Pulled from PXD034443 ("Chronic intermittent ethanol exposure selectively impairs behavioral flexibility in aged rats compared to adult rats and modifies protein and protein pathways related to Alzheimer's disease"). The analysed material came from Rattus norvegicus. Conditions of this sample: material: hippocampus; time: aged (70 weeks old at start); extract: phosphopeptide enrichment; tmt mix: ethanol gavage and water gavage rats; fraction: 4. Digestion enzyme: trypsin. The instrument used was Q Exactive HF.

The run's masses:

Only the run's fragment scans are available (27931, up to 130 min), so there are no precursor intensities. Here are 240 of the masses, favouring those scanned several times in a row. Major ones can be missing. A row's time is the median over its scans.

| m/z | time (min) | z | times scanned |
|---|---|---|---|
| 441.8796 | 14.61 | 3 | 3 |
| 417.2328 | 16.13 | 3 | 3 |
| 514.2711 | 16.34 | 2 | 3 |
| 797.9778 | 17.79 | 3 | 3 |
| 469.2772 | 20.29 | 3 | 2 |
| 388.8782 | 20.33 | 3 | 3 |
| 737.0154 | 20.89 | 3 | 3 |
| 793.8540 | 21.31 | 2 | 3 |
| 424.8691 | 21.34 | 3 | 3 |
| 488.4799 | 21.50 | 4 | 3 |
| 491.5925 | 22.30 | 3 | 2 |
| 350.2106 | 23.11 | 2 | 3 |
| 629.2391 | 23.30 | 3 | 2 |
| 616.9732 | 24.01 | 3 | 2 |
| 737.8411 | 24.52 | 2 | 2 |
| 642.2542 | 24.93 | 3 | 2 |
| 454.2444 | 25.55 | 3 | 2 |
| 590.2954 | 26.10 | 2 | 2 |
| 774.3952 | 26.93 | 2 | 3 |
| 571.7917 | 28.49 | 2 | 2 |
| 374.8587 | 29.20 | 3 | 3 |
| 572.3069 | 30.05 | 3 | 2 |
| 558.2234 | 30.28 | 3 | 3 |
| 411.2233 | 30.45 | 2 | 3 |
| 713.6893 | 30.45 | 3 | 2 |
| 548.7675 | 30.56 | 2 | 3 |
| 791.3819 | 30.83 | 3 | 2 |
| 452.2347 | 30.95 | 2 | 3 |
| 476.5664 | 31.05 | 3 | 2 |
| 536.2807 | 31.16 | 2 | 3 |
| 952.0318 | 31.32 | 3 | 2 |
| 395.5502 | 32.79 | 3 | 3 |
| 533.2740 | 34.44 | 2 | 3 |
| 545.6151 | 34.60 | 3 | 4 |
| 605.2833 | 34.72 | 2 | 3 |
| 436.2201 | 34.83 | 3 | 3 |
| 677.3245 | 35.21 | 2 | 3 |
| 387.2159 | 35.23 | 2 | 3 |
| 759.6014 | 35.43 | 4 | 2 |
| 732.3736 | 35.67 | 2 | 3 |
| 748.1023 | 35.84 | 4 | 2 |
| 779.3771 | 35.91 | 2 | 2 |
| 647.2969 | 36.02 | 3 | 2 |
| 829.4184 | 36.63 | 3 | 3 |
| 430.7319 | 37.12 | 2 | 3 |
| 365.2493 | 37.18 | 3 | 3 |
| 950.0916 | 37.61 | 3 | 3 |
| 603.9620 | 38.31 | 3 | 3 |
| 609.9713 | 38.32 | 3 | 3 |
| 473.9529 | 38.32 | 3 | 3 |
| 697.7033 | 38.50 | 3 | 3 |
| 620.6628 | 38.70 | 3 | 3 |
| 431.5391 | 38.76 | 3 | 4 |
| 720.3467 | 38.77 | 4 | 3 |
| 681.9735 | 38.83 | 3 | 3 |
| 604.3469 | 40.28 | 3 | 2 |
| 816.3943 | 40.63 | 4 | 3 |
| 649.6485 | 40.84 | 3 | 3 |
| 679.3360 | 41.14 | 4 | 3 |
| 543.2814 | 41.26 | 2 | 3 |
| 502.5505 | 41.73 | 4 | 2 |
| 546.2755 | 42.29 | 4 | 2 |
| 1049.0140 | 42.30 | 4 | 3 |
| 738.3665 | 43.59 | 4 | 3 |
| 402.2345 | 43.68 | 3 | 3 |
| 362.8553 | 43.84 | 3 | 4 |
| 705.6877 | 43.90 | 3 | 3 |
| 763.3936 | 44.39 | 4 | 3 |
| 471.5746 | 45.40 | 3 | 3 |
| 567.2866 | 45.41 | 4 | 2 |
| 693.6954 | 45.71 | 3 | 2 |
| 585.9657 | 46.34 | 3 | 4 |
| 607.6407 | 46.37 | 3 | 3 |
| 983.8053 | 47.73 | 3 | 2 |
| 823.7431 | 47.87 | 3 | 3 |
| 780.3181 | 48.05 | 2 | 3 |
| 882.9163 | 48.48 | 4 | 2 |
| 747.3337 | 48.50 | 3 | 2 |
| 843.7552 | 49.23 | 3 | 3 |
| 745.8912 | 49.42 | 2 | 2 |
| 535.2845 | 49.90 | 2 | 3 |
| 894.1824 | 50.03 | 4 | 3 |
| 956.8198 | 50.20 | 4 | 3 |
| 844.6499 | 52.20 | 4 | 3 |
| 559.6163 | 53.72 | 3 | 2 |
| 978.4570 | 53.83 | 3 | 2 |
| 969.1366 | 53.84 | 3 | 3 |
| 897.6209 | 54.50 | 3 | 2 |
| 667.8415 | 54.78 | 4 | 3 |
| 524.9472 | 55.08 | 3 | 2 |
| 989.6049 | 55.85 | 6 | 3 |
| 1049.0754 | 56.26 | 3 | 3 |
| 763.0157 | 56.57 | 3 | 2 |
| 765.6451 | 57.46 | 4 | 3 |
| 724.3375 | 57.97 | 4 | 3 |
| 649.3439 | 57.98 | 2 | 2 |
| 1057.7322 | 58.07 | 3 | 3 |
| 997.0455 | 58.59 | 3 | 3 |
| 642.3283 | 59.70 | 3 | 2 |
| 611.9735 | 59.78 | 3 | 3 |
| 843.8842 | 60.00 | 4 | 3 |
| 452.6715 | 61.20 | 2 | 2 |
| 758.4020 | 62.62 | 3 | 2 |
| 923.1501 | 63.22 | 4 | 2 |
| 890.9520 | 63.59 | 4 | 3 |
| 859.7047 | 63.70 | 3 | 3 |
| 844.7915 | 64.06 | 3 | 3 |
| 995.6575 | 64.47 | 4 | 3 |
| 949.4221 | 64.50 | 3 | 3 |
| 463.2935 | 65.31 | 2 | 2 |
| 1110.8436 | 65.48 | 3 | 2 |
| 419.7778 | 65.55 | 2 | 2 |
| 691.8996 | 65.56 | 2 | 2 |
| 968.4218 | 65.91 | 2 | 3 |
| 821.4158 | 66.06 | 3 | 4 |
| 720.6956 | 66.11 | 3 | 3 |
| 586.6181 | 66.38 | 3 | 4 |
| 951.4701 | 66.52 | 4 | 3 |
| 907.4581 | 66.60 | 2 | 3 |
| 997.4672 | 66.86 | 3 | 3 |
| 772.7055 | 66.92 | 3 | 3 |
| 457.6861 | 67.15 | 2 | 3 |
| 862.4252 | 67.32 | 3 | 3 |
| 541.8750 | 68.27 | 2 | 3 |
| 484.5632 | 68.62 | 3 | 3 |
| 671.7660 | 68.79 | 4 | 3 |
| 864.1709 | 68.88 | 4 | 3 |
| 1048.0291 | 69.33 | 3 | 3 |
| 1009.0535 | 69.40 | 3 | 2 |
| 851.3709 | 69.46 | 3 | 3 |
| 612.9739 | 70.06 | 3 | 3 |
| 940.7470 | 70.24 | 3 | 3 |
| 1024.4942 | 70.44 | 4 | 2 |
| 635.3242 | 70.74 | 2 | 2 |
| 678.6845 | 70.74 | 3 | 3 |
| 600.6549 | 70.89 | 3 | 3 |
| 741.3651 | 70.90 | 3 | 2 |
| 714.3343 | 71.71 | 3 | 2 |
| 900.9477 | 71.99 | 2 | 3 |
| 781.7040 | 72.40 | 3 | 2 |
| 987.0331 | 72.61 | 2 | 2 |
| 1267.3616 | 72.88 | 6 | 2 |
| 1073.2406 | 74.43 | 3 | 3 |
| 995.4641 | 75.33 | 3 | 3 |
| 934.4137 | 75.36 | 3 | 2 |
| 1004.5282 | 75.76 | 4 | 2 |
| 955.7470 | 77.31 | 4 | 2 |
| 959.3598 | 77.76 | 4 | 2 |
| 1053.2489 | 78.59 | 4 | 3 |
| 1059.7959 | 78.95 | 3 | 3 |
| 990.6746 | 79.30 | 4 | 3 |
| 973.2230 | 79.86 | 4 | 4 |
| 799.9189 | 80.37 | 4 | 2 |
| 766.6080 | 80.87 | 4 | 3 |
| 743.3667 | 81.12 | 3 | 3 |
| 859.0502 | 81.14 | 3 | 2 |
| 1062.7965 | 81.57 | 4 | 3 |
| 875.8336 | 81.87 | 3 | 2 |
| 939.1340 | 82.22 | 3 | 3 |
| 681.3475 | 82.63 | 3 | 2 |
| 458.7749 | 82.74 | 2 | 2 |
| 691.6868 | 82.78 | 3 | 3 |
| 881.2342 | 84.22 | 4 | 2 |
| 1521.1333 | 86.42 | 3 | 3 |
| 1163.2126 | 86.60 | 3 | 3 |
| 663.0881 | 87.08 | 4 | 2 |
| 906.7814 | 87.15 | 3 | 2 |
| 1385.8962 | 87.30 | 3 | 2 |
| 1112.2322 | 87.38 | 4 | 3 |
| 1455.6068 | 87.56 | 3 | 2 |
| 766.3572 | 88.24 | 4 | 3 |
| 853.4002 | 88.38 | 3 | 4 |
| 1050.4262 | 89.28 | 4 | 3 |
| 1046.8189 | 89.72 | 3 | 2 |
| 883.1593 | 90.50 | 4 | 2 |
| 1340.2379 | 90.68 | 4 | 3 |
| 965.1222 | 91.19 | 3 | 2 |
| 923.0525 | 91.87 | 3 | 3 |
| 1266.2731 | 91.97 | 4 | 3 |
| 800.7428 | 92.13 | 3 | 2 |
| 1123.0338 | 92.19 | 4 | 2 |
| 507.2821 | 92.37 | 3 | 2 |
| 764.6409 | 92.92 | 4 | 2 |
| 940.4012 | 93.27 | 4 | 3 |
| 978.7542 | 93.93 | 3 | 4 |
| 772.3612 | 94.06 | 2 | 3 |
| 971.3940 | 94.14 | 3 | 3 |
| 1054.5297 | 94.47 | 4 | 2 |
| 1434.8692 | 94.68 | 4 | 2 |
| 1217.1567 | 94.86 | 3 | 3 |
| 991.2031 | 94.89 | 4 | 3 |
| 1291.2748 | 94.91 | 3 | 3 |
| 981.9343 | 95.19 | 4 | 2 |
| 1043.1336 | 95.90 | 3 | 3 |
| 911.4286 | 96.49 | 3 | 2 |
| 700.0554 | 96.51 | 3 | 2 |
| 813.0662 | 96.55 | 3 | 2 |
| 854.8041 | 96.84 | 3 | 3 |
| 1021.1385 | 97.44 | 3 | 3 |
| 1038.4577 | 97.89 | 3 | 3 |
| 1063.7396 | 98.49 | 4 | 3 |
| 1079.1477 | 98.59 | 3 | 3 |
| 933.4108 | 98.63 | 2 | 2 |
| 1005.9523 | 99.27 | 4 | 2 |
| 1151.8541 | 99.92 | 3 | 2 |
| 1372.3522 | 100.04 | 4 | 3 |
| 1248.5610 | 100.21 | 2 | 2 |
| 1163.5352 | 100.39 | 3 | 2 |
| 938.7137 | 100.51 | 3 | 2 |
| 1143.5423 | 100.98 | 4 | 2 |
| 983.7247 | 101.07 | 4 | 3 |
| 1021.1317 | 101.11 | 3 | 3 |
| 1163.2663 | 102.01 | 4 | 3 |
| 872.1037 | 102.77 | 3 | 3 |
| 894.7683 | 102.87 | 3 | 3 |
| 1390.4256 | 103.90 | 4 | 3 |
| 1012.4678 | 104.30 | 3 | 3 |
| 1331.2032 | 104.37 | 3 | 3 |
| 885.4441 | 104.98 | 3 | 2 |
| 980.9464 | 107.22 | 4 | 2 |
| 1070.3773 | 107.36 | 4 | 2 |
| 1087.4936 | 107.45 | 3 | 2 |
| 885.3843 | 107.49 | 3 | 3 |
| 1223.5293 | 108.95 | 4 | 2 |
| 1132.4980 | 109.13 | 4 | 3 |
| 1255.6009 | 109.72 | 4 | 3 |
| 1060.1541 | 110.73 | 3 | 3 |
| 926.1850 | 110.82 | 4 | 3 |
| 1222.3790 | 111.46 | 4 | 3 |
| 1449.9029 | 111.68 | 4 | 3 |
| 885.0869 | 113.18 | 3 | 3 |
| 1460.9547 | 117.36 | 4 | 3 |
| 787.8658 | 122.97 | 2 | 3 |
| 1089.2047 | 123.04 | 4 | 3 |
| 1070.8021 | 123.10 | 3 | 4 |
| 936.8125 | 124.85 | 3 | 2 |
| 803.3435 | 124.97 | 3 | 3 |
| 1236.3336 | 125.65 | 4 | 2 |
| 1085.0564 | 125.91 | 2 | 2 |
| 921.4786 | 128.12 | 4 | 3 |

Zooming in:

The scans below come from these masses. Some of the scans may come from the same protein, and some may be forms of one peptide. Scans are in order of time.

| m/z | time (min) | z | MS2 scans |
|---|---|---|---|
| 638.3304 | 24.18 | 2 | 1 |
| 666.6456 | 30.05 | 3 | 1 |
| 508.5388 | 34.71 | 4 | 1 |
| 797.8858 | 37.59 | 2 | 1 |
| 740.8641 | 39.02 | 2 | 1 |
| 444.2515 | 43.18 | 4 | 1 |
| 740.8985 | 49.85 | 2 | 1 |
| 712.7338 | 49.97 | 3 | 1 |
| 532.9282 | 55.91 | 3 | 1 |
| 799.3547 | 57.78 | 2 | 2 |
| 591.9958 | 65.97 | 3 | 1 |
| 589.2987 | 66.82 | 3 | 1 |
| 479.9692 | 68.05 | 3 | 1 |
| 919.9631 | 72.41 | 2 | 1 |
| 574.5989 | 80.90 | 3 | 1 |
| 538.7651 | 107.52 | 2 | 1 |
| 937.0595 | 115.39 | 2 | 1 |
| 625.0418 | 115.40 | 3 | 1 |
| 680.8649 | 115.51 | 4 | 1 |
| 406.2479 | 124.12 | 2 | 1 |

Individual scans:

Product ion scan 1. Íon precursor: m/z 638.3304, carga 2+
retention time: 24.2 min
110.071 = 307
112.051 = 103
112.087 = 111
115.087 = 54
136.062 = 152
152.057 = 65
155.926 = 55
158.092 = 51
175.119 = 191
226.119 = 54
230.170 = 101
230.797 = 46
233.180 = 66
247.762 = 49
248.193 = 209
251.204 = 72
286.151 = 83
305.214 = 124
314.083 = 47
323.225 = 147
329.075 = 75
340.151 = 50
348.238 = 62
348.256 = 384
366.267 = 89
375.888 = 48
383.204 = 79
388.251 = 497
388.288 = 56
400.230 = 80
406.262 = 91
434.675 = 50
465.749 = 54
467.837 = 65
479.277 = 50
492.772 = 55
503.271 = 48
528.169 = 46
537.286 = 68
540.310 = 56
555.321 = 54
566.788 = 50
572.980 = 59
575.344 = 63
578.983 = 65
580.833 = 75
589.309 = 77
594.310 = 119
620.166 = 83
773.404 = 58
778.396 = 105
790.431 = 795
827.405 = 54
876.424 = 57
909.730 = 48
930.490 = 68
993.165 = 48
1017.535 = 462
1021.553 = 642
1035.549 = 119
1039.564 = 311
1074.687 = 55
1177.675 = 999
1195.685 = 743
What each peak is:
175.119: y1
400.230: y3
537.286: y4
594.310: y5
790.431: y7
876.424: b5
158.092: y1-NH3
286.151: y2-NH3
383.204: y3-NH3
773.404: y7-NH3
110.071: imm(H)
112.087: imm(R-NH3)
305.214: cleaved tag
Best candidate: (tmtpro)-T(ph)PVGHPQR
Confidence: 99%
Source protein: KIAA1671 homolog (Kiaa1671, A0A0G2JZ88)

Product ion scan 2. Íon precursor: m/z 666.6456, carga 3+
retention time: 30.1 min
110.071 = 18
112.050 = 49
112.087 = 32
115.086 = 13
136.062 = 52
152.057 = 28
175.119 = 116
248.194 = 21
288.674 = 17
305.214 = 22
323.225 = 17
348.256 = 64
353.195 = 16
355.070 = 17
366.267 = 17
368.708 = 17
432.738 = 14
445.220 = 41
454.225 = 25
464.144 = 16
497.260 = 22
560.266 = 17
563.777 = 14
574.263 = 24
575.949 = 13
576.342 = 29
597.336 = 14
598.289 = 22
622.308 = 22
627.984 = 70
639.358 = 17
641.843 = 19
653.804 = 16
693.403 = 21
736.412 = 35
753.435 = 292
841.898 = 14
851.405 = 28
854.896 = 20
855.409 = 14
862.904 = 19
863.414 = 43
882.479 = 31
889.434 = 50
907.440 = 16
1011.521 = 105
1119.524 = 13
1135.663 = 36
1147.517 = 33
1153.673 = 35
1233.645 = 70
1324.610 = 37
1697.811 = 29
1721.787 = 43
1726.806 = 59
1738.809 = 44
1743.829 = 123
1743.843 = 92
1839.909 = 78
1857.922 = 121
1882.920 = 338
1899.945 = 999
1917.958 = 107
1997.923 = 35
What each peak is:
175.119: y1
753.435: y6
882.479: y7
1011.521: y8
563.777: y9++
576.342: b2
288.674: b2++
353.195: b3++
639.358: y5-NH3
736.412: y6-NH3
368.708: y6-NH3++
432.738: y7-H2O++
497.260: y8-H2O++
598.289: y10-H3PO4++
1324.610: y11-H3PO4
889.434: b5-H3PO4
445.220: b5-H3PO4++
1147.517: b7-H3PO4
574.263: b7-H3PO4++
863.414: b12-H3PO4++
1997.923: p
112.087: imm(R-NH3)
305.214: cleaved tag
Best candidate: (tmtpro)-RDES(ph)DEEPPRVER
Confidence: 99%
Source protein: KIAA1671 homolog (Kiaa1671, A0A0G2JZ88)

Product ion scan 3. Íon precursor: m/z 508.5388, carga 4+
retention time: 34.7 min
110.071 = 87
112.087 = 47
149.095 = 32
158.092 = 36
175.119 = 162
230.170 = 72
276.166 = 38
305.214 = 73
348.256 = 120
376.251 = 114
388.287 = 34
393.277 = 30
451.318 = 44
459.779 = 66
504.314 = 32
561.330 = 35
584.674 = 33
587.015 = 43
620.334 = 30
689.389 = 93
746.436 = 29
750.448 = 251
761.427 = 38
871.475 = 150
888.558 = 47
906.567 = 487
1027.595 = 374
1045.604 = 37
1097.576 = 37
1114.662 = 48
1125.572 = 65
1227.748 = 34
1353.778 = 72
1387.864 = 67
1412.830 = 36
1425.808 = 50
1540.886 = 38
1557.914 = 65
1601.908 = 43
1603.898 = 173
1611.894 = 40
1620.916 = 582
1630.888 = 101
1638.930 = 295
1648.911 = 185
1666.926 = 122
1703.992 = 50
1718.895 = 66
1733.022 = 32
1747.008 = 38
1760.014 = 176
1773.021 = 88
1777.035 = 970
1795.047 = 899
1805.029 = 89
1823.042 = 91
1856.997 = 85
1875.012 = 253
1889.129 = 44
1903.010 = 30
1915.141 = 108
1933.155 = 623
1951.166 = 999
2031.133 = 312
What each peak is:
175.119: y1
276.166: y2
906.567: y5
376.251: b1
504.314: b2
561.330: b3
689.389: b4
1125.572: b7
158.092: y1-NH3
888.558: y5-H2O
1557.914: y11-H3PO4
1027.595: b7-H3PO4
348.256: a1
1097.576: a7
2031.133: p
112.087: imm(R-NH3)
305.214: cleaved tag
Best candidate: (tmtpro)-AQGQIRS(ph)PTK(tmtpro)TR
Confidence: 99%
Source protein: Adenylyl cyclase-associated protein 2 (Cap2, P52481)

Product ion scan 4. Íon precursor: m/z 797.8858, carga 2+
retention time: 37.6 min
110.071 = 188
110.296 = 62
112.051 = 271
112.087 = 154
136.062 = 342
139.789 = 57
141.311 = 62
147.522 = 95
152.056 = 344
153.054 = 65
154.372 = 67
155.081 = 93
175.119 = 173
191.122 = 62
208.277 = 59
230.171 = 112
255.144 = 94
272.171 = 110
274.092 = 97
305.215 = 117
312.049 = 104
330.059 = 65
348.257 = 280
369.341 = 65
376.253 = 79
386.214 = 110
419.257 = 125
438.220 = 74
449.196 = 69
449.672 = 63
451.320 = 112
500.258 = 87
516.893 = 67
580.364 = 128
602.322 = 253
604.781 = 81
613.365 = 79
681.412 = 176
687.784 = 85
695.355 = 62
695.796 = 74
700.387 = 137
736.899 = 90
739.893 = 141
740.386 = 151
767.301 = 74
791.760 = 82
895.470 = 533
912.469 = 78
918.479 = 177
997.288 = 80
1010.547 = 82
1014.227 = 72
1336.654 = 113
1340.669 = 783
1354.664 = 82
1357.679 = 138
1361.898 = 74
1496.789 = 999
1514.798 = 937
What each peak is:
175.119: y1
272.171: y2
386.214: y3
500.258: y4
895.470: y8
419.257: b1
255.144: y2-NH3
602.322: b4-H3PO4
112.087: imm(R-NH3)
305.215: cleaved tag
Best candidate: (tmtpro)-NGGS(ph)PALNNNPR
Confidence: 99%
Source protein: Phospholipid phosphatase 3 (Plpp3, P97544)

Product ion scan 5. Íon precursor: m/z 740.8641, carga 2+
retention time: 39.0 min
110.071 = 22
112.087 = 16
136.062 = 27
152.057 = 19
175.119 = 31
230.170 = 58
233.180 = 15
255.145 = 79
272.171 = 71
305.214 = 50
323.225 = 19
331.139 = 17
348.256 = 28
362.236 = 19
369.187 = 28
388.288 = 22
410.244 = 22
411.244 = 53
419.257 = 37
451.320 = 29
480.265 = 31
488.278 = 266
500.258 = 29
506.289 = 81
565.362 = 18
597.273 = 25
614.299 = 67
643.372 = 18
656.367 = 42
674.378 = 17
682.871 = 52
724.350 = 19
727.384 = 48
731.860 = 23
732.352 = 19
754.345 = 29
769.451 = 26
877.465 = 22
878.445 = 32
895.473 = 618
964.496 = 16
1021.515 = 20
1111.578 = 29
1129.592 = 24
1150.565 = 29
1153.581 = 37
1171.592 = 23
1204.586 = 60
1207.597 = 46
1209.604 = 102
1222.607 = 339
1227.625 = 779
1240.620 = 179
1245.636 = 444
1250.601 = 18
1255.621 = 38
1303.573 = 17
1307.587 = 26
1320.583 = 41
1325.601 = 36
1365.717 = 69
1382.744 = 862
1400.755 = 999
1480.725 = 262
Compared with scan 4, the neutral mass is about 114.04 Da lighter. Recurring here: scan 4's y1, y2, y4 and y8.
What each peak is:
175.119: y1
272.171: y2
500.258: y4
614.299: y5
727.384: y6
895.473: y8
362.236: b1
419.257: b2
754.345: b5
255.145: y2-NH3
369.187: y3-NH3
597.273: y5-NH3
878.445: y8-NH3
964.496: y9-H3PO4
1021.515: y10-H3PO4
488.278: b3-H3PO4
656.367: b5-H3PO4
769.451: b6-H3PO4
1111.578: b9-H3PO4
731.860: p-H2O++
732.352: p-NH3++
1480.725: p
112.087: imm(R-NH3)
305.214: cleaved tag
Best candidate: (tmtpro)-GGS(ph)PALNNNPR
Confidence: 99%
Source protein: Phospholipid phosphatase 3 (Plpp3, P97544)

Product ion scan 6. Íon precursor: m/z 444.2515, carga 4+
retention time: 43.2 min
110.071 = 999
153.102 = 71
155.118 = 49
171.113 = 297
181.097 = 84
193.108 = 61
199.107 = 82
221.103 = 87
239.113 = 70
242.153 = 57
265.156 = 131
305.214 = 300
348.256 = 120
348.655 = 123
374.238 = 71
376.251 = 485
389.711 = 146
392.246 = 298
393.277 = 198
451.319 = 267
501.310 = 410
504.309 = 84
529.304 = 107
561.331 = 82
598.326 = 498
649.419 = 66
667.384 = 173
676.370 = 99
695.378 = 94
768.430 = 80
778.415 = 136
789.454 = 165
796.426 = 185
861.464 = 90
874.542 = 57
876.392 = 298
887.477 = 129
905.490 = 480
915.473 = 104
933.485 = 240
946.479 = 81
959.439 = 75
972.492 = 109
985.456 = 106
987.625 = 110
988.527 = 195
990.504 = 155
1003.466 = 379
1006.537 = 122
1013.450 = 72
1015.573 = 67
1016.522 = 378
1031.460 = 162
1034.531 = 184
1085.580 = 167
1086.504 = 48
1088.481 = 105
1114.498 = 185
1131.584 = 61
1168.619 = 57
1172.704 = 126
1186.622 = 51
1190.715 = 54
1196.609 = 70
Against scan 3, the neutral mass is about 257.15 Da lighter. Shared peaks include that scan's b1, b2 and b3. Shifted by that mass: scan 3's y5 to 649.419 (y3 here).
What each peak is:
451.319: y1
649.419: y3
376.251: b1
504.309: b2
561.331: b3
874.542: y5-H3PO4
987.625: y6-H3PO4
598.326: y7-H2O++
1172.704: y8-H3PO4
348.256: a1
305.214: cleaved tag
Best candidate: (tmtpro)-AQGQIRS(ph)PTK(tmtpro)
Confidence: 95%
Source protein: Adenylyl cyclase-associated protein 2 (Cap2, P52481)

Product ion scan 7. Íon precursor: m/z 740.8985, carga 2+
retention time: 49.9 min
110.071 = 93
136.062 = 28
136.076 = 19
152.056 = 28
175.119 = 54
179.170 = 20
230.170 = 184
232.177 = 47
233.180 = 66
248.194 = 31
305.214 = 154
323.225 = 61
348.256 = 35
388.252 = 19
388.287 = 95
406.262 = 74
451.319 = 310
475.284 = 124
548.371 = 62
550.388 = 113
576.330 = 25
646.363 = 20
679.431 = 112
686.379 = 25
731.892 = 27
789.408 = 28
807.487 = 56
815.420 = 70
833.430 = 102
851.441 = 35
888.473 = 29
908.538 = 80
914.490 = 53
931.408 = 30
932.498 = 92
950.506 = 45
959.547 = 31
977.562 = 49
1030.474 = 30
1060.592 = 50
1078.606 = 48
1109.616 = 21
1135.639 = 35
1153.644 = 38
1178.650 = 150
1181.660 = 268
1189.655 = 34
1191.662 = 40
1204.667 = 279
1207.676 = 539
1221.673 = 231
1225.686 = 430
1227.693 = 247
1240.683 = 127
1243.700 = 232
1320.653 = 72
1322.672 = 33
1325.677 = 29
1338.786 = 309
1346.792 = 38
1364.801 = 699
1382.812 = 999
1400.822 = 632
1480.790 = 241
What each peak is:
451.319: y1
550.388: y2
679.431: y3
807.487: y4
908.538: y5
406.262: b1
931.408: b5
1030.474: b6
977.562: y6-H3PO4
475.284: b2-H3PO4
576.330: b3-H3PO4
833.430: b5-H3PO4
932.498: b6-H3PO4
731.892: p-H2O++
1480.790: p
305.214: cleaved tag
Best candidate: (tmtpro)-TS(ph)TQEVK(tmtpro)
Confidence: 90%
Source protein: Low-density lipoprotein receptor-related protein 4 (Lrp4, Q9QYP1)

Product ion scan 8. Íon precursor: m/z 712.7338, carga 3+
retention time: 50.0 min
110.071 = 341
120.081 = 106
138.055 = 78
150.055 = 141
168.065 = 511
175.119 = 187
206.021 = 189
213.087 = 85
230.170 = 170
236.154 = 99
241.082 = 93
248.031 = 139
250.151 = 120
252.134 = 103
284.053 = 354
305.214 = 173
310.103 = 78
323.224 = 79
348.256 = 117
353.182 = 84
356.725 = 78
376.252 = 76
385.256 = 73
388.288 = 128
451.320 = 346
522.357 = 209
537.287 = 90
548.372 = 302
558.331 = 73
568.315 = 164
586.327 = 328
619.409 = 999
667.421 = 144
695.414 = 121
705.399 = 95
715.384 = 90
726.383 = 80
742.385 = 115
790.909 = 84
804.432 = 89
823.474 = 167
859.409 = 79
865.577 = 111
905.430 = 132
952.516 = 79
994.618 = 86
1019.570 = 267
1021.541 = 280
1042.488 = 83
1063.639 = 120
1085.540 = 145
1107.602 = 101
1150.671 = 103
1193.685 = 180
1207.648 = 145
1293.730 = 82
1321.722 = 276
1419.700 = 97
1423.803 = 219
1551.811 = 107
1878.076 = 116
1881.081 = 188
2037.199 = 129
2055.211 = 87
What each peak is: no assignments
Best candidate: unidentified

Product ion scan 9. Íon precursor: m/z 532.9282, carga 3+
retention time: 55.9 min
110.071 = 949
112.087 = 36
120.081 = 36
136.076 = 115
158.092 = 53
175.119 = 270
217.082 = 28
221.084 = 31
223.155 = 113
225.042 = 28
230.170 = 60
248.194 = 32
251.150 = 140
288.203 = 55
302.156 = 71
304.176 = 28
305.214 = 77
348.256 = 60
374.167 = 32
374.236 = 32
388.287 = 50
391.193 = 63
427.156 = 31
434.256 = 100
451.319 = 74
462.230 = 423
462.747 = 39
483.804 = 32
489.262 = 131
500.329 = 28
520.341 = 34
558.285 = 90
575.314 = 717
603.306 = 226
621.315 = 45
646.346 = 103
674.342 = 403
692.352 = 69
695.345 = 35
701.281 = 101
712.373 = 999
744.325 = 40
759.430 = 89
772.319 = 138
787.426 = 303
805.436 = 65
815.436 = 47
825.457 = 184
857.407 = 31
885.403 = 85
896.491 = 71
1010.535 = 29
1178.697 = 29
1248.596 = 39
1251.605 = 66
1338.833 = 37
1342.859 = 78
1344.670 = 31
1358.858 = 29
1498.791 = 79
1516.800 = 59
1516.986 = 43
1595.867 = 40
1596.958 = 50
What each peak is:
175.119: y1
391.193: y3
462.230: y4
575.314: y5
712.373: y6
825.457: y7
896.491: y8
1010.535: y9
701.281: b3
772.319: b4
885.403: b5
158.092: y1-NH3
374.167: y3-NH3
558.285: y5-NH3
695.345: y6-NH3
489.262: b2-H3PO4
603.306: b3-H3PO4
674.342: b4-H3PO4
787.426: b5-H3PO4
462.747: b6-H3PO4++
744.325: a4
857.407: a5
217.082: internal SE
223.155: internal LH-CO
251.150: internal LH
110.071: imm(H)
112.087: imm(R-NH3)
305.214: cleaved tag
Best candidate: (tmtpro)-S(ph)DNALHLASER
Confidence: 99%
Source protein: Prickle planar cell polarity protein 2 (Prickle2, A0ABK0LLG8)

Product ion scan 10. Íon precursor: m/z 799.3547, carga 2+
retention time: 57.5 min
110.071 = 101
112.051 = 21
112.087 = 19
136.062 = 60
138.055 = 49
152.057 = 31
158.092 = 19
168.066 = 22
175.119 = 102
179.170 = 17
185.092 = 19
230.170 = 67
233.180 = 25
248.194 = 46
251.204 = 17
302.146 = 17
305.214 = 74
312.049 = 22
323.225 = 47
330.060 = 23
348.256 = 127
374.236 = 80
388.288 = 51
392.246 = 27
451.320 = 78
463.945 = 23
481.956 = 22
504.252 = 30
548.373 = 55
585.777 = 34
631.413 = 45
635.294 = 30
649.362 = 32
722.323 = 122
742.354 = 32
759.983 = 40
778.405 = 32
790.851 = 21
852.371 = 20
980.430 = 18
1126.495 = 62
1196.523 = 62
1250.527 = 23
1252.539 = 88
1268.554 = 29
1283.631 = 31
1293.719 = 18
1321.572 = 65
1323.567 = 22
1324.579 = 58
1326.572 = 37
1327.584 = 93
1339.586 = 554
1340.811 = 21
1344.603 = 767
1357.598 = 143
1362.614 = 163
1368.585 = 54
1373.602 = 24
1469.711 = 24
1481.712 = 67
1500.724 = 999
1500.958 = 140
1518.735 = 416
What each peak is:
175.119: y1
504.252: y5
635.294: y6
722.323: y7
1126.495: y10
158.092: y1-NH3
302.146: y3-NH3
649.362: b3-H3PO4
778.405: b4-H3PO4
112.087: imm(R-NH3)
305.214: cleaved tag
Best candidate: (tmtpro)-S(ph)FQESMGQGSR
Confidence: 90%
Source protein: Prickle planar cell polarity protein 2 (Prickle2, A0ABK0LLG8)

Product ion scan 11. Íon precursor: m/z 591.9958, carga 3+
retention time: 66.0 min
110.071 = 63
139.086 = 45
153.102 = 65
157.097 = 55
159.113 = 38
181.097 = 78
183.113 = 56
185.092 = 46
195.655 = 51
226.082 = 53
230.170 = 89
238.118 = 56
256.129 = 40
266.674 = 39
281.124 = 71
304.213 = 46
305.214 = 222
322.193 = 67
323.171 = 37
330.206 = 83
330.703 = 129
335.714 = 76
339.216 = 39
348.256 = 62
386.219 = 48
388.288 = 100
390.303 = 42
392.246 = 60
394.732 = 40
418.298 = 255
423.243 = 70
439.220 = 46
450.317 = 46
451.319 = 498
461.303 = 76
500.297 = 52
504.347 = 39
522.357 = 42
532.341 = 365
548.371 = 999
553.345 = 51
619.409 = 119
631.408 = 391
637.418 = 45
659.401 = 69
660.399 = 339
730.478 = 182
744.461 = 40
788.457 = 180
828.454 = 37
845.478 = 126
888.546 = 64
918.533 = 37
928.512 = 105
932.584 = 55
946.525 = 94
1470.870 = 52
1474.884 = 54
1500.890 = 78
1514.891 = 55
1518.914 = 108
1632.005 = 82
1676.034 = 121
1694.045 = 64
What each peak is:
451.319: y1
548.371: y2
828.454: y4
418.298: b1
532.341: b2
660.399: b3
788.457: b4
845.478: b5
946.525: b6
631.408: y3-H3PO4
730.478: y4-H3PO4
888.546: y6-H3PO4
928.512: b6-H2O
390.303: a1
504.347: a2
918.533: a6
305.214: cleaved tag
Best candidate: (tmtpro)-LNQQGTVT(ph)PK(tmtpro)
Confidence: 99%
Source protein: SEC14-like 2 (S. cerevisiae) (Sec14l2, Q5EBD0)

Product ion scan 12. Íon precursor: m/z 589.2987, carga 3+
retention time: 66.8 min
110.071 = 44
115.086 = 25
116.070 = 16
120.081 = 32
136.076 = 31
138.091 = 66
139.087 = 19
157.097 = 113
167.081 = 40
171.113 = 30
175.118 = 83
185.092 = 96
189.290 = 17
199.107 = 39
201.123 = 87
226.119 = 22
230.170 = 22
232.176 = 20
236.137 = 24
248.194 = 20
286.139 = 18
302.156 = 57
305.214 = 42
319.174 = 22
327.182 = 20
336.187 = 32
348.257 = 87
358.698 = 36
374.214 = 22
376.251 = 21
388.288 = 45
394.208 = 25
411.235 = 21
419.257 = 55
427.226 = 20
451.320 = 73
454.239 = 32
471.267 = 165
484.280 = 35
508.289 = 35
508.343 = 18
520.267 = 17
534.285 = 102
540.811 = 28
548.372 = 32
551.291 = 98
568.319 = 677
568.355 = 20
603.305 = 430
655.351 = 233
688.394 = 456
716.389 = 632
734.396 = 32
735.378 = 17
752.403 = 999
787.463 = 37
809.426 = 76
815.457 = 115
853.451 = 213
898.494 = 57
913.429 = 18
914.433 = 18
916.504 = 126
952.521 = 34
What each peak is:
175.118: y1
374.214: y3
471.267: y4
236.137: y4++
568.319: y5
655.351: y6
752.403: y7
853.451: y8
427.226: y8++
952.521: y9
419.257: b1
534.285: b2
913.429: b5
454.239: y4-NH3
551.291: y5-NH3
319.174: y6-H2O++
734.396: y7-H2O
735.378: y7-NH3
603.305: b3-H3PO4
716.389: b4-H3PO4
815.457: b5-H3PO4
916.504: b6-H3PO4
157.097: internal PS-CO
167.081: internal PS-H2O
171.113: internal TP-CO
185.092: internal PS
199.107: internal TP
201.123: internal VT
226.119: internal PQ
286.139: internal TPS
394.208: internal PPQA
305.214: cleaved tag
914.433: b5 iso1
Best candidate: (tmtpro)-NDS(ph)IVTPSPPQAR
Confidence: 99%
Source protein: Mitochondrial fission factor (Mff, A0A0G2K8F3)

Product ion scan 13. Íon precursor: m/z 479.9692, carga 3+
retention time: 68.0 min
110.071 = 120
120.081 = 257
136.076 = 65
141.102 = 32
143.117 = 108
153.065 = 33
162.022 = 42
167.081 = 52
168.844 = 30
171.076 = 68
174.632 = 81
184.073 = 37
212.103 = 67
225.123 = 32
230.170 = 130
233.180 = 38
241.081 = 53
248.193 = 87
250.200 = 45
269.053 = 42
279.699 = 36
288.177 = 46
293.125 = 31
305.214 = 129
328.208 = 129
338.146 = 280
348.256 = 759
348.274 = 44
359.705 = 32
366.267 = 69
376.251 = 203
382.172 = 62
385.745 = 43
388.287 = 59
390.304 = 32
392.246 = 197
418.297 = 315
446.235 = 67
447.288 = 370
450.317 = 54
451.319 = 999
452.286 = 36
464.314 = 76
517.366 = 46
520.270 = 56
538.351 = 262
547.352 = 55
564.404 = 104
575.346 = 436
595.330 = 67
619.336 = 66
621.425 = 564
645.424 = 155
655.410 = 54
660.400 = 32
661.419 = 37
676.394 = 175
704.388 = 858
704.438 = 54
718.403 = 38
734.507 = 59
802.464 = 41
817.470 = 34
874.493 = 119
What each peak is:
451.319: y1
564.404: y2
621.425: y3
734.507: y4
376.251: b1
447.288: b2
575.346: b3
704.388: b4
817.470: b5
874.493: b6
348.256: a1
547.352: a3
676.394: a4
305.214: cleaved tag
Best candidate: (tmtpro)-AAQEIGIK(tmtpro)
Confidence: 80%
Close rivals: (tmtpro)-AAQELGIK(tmtpro) [20%]
These differ only by I and L, which have the same mass.
Source protein: C-1-tetrahydrofolate synthase, cytoplasmic (Mthfd1, P27653) (or a close relative)

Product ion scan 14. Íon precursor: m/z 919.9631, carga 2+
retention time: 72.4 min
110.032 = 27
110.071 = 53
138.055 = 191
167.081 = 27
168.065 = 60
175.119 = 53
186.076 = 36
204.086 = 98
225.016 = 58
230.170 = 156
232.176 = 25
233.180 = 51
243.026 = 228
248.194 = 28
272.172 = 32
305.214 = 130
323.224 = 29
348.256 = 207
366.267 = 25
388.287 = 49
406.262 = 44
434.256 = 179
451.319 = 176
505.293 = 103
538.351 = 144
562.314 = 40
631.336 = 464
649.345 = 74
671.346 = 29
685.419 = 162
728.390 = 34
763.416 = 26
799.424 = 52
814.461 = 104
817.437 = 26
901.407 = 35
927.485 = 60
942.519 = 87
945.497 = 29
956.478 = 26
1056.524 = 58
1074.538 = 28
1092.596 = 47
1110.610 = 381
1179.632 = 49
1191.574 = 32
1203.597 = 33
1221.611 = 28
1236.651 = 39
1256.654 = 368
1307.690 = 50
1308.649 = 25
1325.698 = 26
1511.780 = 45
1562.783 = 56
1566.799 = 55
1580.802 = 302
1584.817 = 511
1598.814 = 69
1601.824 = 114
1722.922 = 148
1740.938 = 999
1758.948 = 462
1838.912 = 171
What each peak is:
451.319: y1
538.351: y2
685.419: y3
814.461: y4
942.519: y5
1110.610: y7
434.256: b1
505.293: b2
562.314: b3
1092.596: y7-H2O
1179.632: y8-H3PO4
1236.651: y9-H3PO4
1307.690: y10-H3PO4
631.336: b4-H3PO4
728.390: b5-H3PO4
799.424: b6-H3PO4
927.485: b7-H3PO4
1056.524: b8-H3PO4
1203.597: b9-H3PO4
406.262: a1
1838.912: p
305.214: cleaved tag
Best candidate: (tmtpro)-EAGS(ph)PAQEFSK(tmtpro)
Confidence: 99%
Source protein: Proline-rich coiled-coil 2B (Prrc2b, D3ZZ51)

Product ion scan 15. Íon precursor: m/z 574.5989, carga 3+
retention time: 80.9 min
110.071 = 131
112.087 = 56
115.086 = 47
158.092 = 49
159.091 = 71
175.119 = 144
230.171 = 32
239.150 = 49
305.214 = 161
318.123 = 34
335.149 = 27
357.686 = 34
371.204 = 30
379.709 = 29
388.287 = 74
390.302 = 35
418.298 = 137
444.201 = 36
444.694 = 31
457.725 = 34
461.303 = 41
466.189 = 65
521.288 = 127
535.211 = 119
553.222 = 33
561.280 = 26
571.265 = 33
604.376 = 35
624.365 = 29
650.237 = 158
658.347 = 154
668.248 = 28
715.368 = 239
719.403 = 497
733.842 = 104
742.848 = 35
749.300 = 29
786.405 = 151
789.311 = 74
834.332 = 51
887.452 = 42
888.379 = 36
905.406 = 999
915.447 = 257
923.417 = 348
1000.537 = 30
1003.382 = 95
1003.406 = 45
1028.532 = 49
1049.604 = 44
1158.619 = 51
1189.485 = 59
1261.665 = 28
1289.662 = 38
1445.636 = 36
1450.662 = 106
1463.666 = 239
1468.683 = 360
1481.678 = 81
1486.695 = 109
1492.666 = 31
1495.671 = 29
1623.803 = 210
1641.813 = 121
What each peak is:
175.119: y1
335.149: y2
466.189: y3
1003.382: y7
418.298: b1
604.376: b2
719.403: b3
158.092: y1-NH3
318.123: y2-NH3
535.211: y4-H3PO4
650.237: y5-H3PO4
905.406: y7-H3PO4
1158.619: b7-H3PO4
1289.662: b8-H3PO4
390.302: a1
371.204: internal DVR
112.087: imm(R-NH3)
159.091: imm(W)
305.214: cleaved tag
Best candidate: (tmtpro)-LWDVRDS(ph)MC(cam)R
Confidence: 99%
Source protein: Guanine nucleotide-binding protein G(I)/G(S)/G(T) subunit beta-2 (Gnb2, P54313)

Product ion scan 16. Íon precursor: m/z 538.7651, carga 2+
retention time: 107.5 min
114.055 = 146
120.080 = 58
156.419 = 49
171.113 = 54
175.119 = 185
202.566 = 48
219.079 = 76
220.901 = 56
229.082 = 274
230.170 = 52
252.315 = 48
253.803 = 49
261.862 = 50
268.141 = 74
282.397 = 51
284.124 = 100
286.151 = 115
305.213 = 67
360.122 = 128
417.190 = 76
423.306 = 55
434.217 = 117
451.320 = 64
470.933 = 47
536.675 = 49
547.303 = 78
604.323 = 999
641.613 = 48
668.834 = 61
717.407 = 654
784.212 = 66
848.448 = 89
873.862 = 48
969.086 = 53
What each peak is:
175.119: y1
434.217: y3
547.303: y4
604.323: y5
717.407: y6
848.448: y7
114.055: b1
229.082: b2
360.122: b3
286.151: y2-NH3
417.190: y3-NH3
171.113: internal LG
Best candidate: (ac)-ADMLGLMQR
Confidence: 99%
Source protein: Adenylyl cyclase-associated protein 2 (Cap2, P52481)

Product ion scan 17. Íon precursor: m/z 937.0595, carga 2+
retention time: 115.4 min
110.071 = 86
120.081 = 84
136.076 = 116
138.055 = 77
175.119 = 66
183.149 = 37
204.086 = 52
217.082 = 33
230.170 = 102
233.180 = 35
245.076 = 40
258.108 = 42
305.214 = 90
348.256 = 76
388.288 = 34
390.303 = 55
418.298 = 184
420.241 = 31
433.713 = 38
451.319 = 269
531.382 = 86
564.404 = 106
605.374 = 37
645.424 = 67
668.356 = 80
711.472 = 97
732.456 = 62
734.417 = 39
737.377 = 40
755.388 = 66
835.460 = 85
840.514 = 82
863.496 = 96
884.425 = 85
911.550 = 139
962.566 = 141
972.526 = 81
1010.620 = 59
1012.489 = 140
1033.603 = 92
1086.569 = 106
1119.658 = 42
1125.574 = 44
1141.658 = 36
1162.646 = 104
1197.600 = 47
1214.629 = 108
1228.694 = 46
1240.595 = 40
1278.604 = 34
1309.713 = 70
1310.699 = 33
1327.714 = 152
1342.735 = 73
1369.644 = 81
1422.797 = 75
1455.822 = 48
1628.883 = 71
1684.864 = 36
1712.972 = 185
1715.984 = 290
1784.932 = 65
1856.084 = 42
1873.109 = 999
What each peak is:
451.319: y1
564.404: y2
711.472: y3
840.514: y4
911.550: y5
1010.620: y6
1141.658: y7
1228.694: y8
1342.735: y9
1455.822: y10
418.298: b1
531.382: b2
645.424: b3
732.456: b4
863.496: b5
962.566: b6
1033.603: b7
1162.646: b8
1309.713: b9
1422.797: b10
390.303: a1
1873.109: p
120.081: imm(F)
305.214: cleaved tag
Best candidate: (tmtpro)-LINSMVAEFLK(tmtpro)
Confidence: 99%
Source protein: Adenylyl cyclase-associated protein 2 (Cap2, P52481)
Probably co-isolated: (tmtpro)-DFTSEQIDEILQNHTEIVFAR [z=3] - y1 175.119, y5 605.374, b3 668.356, y6 734.417, b4 755.388, b5 884.425, y8 972.526, b6 1012.489, y9 1086.569, b7 1125.574, y10 1214.629, b8 1240.595, y11 1327.714, b9 1369.644, y14 1684.864

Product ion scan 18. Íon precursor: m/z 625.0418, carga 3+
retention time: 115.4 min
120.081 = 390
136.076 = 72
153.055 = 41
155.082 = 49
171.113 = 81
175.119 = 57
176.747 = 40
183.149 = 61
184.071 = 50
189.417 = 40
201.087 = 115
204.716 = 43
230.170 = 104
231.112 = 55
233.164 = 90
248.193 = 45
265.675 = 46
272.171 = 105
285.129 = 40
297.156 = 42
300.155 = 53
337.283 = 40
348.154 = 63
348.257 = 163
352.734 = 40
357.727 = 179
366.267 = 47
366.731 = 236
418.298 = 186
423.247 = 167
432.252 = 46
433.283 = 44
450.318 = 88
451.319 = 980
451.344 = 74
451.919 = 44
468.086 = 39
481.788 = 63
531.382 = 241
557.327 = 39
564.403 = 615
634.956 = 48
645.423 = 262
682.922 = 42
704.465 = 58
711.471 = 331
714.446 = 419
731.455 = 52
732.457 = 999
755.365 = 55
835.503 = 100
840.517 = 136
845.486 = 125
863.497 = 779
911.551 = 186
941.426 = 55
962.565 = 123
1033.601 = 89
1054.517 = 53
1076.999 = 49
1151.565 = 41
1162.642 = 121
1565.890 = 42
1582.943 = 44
The same neutral mass as scan 17, in a different charge state and at about the same time. Shared peaks include that scan's b6, b7, b8, y1, y2, y3, y4 and y5.
What each peak is:
451.319: y1
564.403: y2
711.471: y3
840.517: y4
911.551: y5
418.298: b1
531.382: b2
645.423: b3
732.457: b4
863.497: b5
962.565: b6
1033.601: b7
1162.642: b8
714.446: b4-H2O
845.486: b5-H2O
704.465: a4
835.503: a5
171.113: internal VA
201.087: internal AE
300.155: internal VAE
348.154: internal AEF
120.081: imm(F)
Best candidate: (tmtpro)-LINSMVAEFLK(tmtpro)
Confidence: 99%
Source protein: Adenylyl cyclase-associated protein 2 (Cap2, P52481)

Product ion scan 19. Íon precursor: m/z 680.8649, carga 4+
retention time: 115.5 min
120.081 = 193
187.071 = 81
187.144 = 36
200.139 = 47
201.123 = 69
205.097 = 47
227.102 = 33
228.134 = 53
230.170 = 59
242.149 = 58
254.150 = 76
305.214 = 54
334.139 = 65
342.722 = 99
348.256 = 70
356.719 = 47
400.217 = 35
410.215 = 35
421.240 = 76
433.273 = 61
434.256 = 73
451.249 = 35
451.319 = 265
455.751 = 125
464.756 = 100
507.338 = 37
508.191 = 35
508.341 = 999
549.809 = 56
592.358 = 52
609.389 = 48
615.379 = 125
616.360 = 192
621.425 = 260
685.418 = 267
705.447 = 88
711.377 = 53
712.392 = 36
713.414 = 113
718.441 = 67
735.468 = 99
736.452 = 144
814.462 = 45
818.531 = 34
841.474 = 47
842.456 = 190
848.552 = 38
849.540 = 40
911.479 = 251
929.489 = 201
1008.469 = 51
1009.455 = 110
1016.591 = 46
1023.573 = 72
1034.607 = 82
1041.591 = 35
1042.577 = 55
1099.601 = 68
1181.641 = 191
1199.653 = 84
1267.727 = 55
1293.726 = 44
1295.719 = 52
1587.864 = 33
What each peak is: no assignments
Best candidate: no peptide assigned

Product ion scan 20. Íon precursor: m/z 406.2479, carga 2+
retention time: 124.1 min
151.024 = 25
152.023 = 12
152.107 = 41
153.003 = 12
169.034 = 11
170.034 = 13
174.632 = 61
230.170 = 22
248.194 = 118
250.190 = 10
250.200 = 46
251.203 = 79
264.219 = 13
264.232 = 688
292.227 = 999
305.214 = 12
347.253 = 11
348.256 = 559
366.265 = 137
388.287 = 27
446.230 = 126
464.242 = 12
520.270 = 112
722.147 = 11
What each peak is: no assignments
Best candidate: unknown

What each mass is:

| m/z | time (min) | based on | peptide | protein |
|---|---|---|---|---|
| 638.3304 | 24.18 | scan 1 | (tmtpro)-T(ph)PVGHPQR | KIAA1671 homolog (A0A0G2JZ88) |
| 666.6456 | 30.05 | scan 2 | (tmtpro)-RDES(ph)DEEPPRVER | KIAA1671 homolog (A0A0G2JZ88) |
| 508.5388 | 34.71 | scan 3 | (tmtpro)-AQGQIRS(ph)PTK(tmtpro)TR | Cap2 |
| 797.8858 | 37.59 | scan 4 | (tmtpro)-NGGS(ph)PALNNNPR | Plpp3 |
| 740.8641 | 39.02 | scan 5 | (tmtpro)-GGS(ph)PALNNNPR | Plpp3 |
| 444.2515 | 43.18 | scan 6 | (tmtpro)-AQGQIRS(ph)PTK(tmtpro) | Cap2 |
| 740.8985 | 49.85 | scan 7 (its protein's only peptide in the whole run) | (tmtpro)-TS(ph)TQEVK(tmtpro) | Lrp4 (rests on one peptide) |
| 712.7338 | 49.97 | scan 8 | no label | - |
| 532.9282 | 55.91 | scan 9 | (tmtpro)-S(ph)DNALHLASER | Prickle2 |
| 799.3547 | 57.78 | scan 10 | (tmtpro)-S(ph)FQESMGQGSR | Prickle2 |
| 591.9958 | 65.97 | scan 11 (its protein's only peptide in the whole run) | (tmtpro)-LNQQGTVT(ph)PK(tmtpro) | Sec14l2 (rests on one peptide) |
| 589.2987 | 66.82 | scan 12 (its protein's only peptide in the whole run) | (tmtpro)-NDS(ph)IVTPSPPQAR | Mff (rests on one peptide) |
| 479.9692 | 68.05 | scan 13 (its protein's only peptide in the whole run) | (tmtpro)-AAQEIGIK(tmtpro) (I or L uncertain) | Mthfd1 (or a close relative) (rests on one peptide) |
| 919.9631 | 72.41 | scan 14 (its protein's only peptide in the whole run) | (tmtpro)-EAGS(ph)PAQEFSK(tmtpro) | Prrc2b (rests on one peptide) |
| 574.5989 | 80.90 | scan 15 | (tmtpro)-LWDVRDS(ph)MC(cam)R | Gnb2 |
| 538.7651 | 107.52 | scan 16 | (ac)-ADMLGLMQR | Cap2 |
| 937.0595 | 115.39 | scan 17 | (tmtpro)-LINSMVAEFLK(tmtpro) | Cap2 |
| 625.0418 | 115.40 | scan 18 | (tmtpro)-LINSMVAEFLK(tmtpro) | Cap2 |
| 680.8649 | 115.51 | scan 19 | no label | - |
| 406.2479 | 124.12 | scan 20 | no label | - |

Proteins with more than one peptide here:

- Scans 1 and 2: 2 peptides of KIAA1671 homolog (Kiaa1671, A0A0G2JZ88). These scans cover residues 1664-1684 of its 1770 residues.
- Scans 3, 6, 16, 17 and 18: 4 peptides of Adenylyl cyclase-associated protein 2 (Cap2, P52481). These scans cover residues 2-10, 53-63 and 295-306 of its 477 residues.
- Scans 4 and 5: 2 peptides of Phospholipid phosphatase 3 (Plpp3, P97544). These scans cover residues 16-27 of its 312 residues.
- Scans 9 and 10: 2 peptides of Prickle planar cell polarity protein 2 (Prickle2, A0ABK0LLG8). These scans cover residues 698-708 and 734-744 of its 847 residues.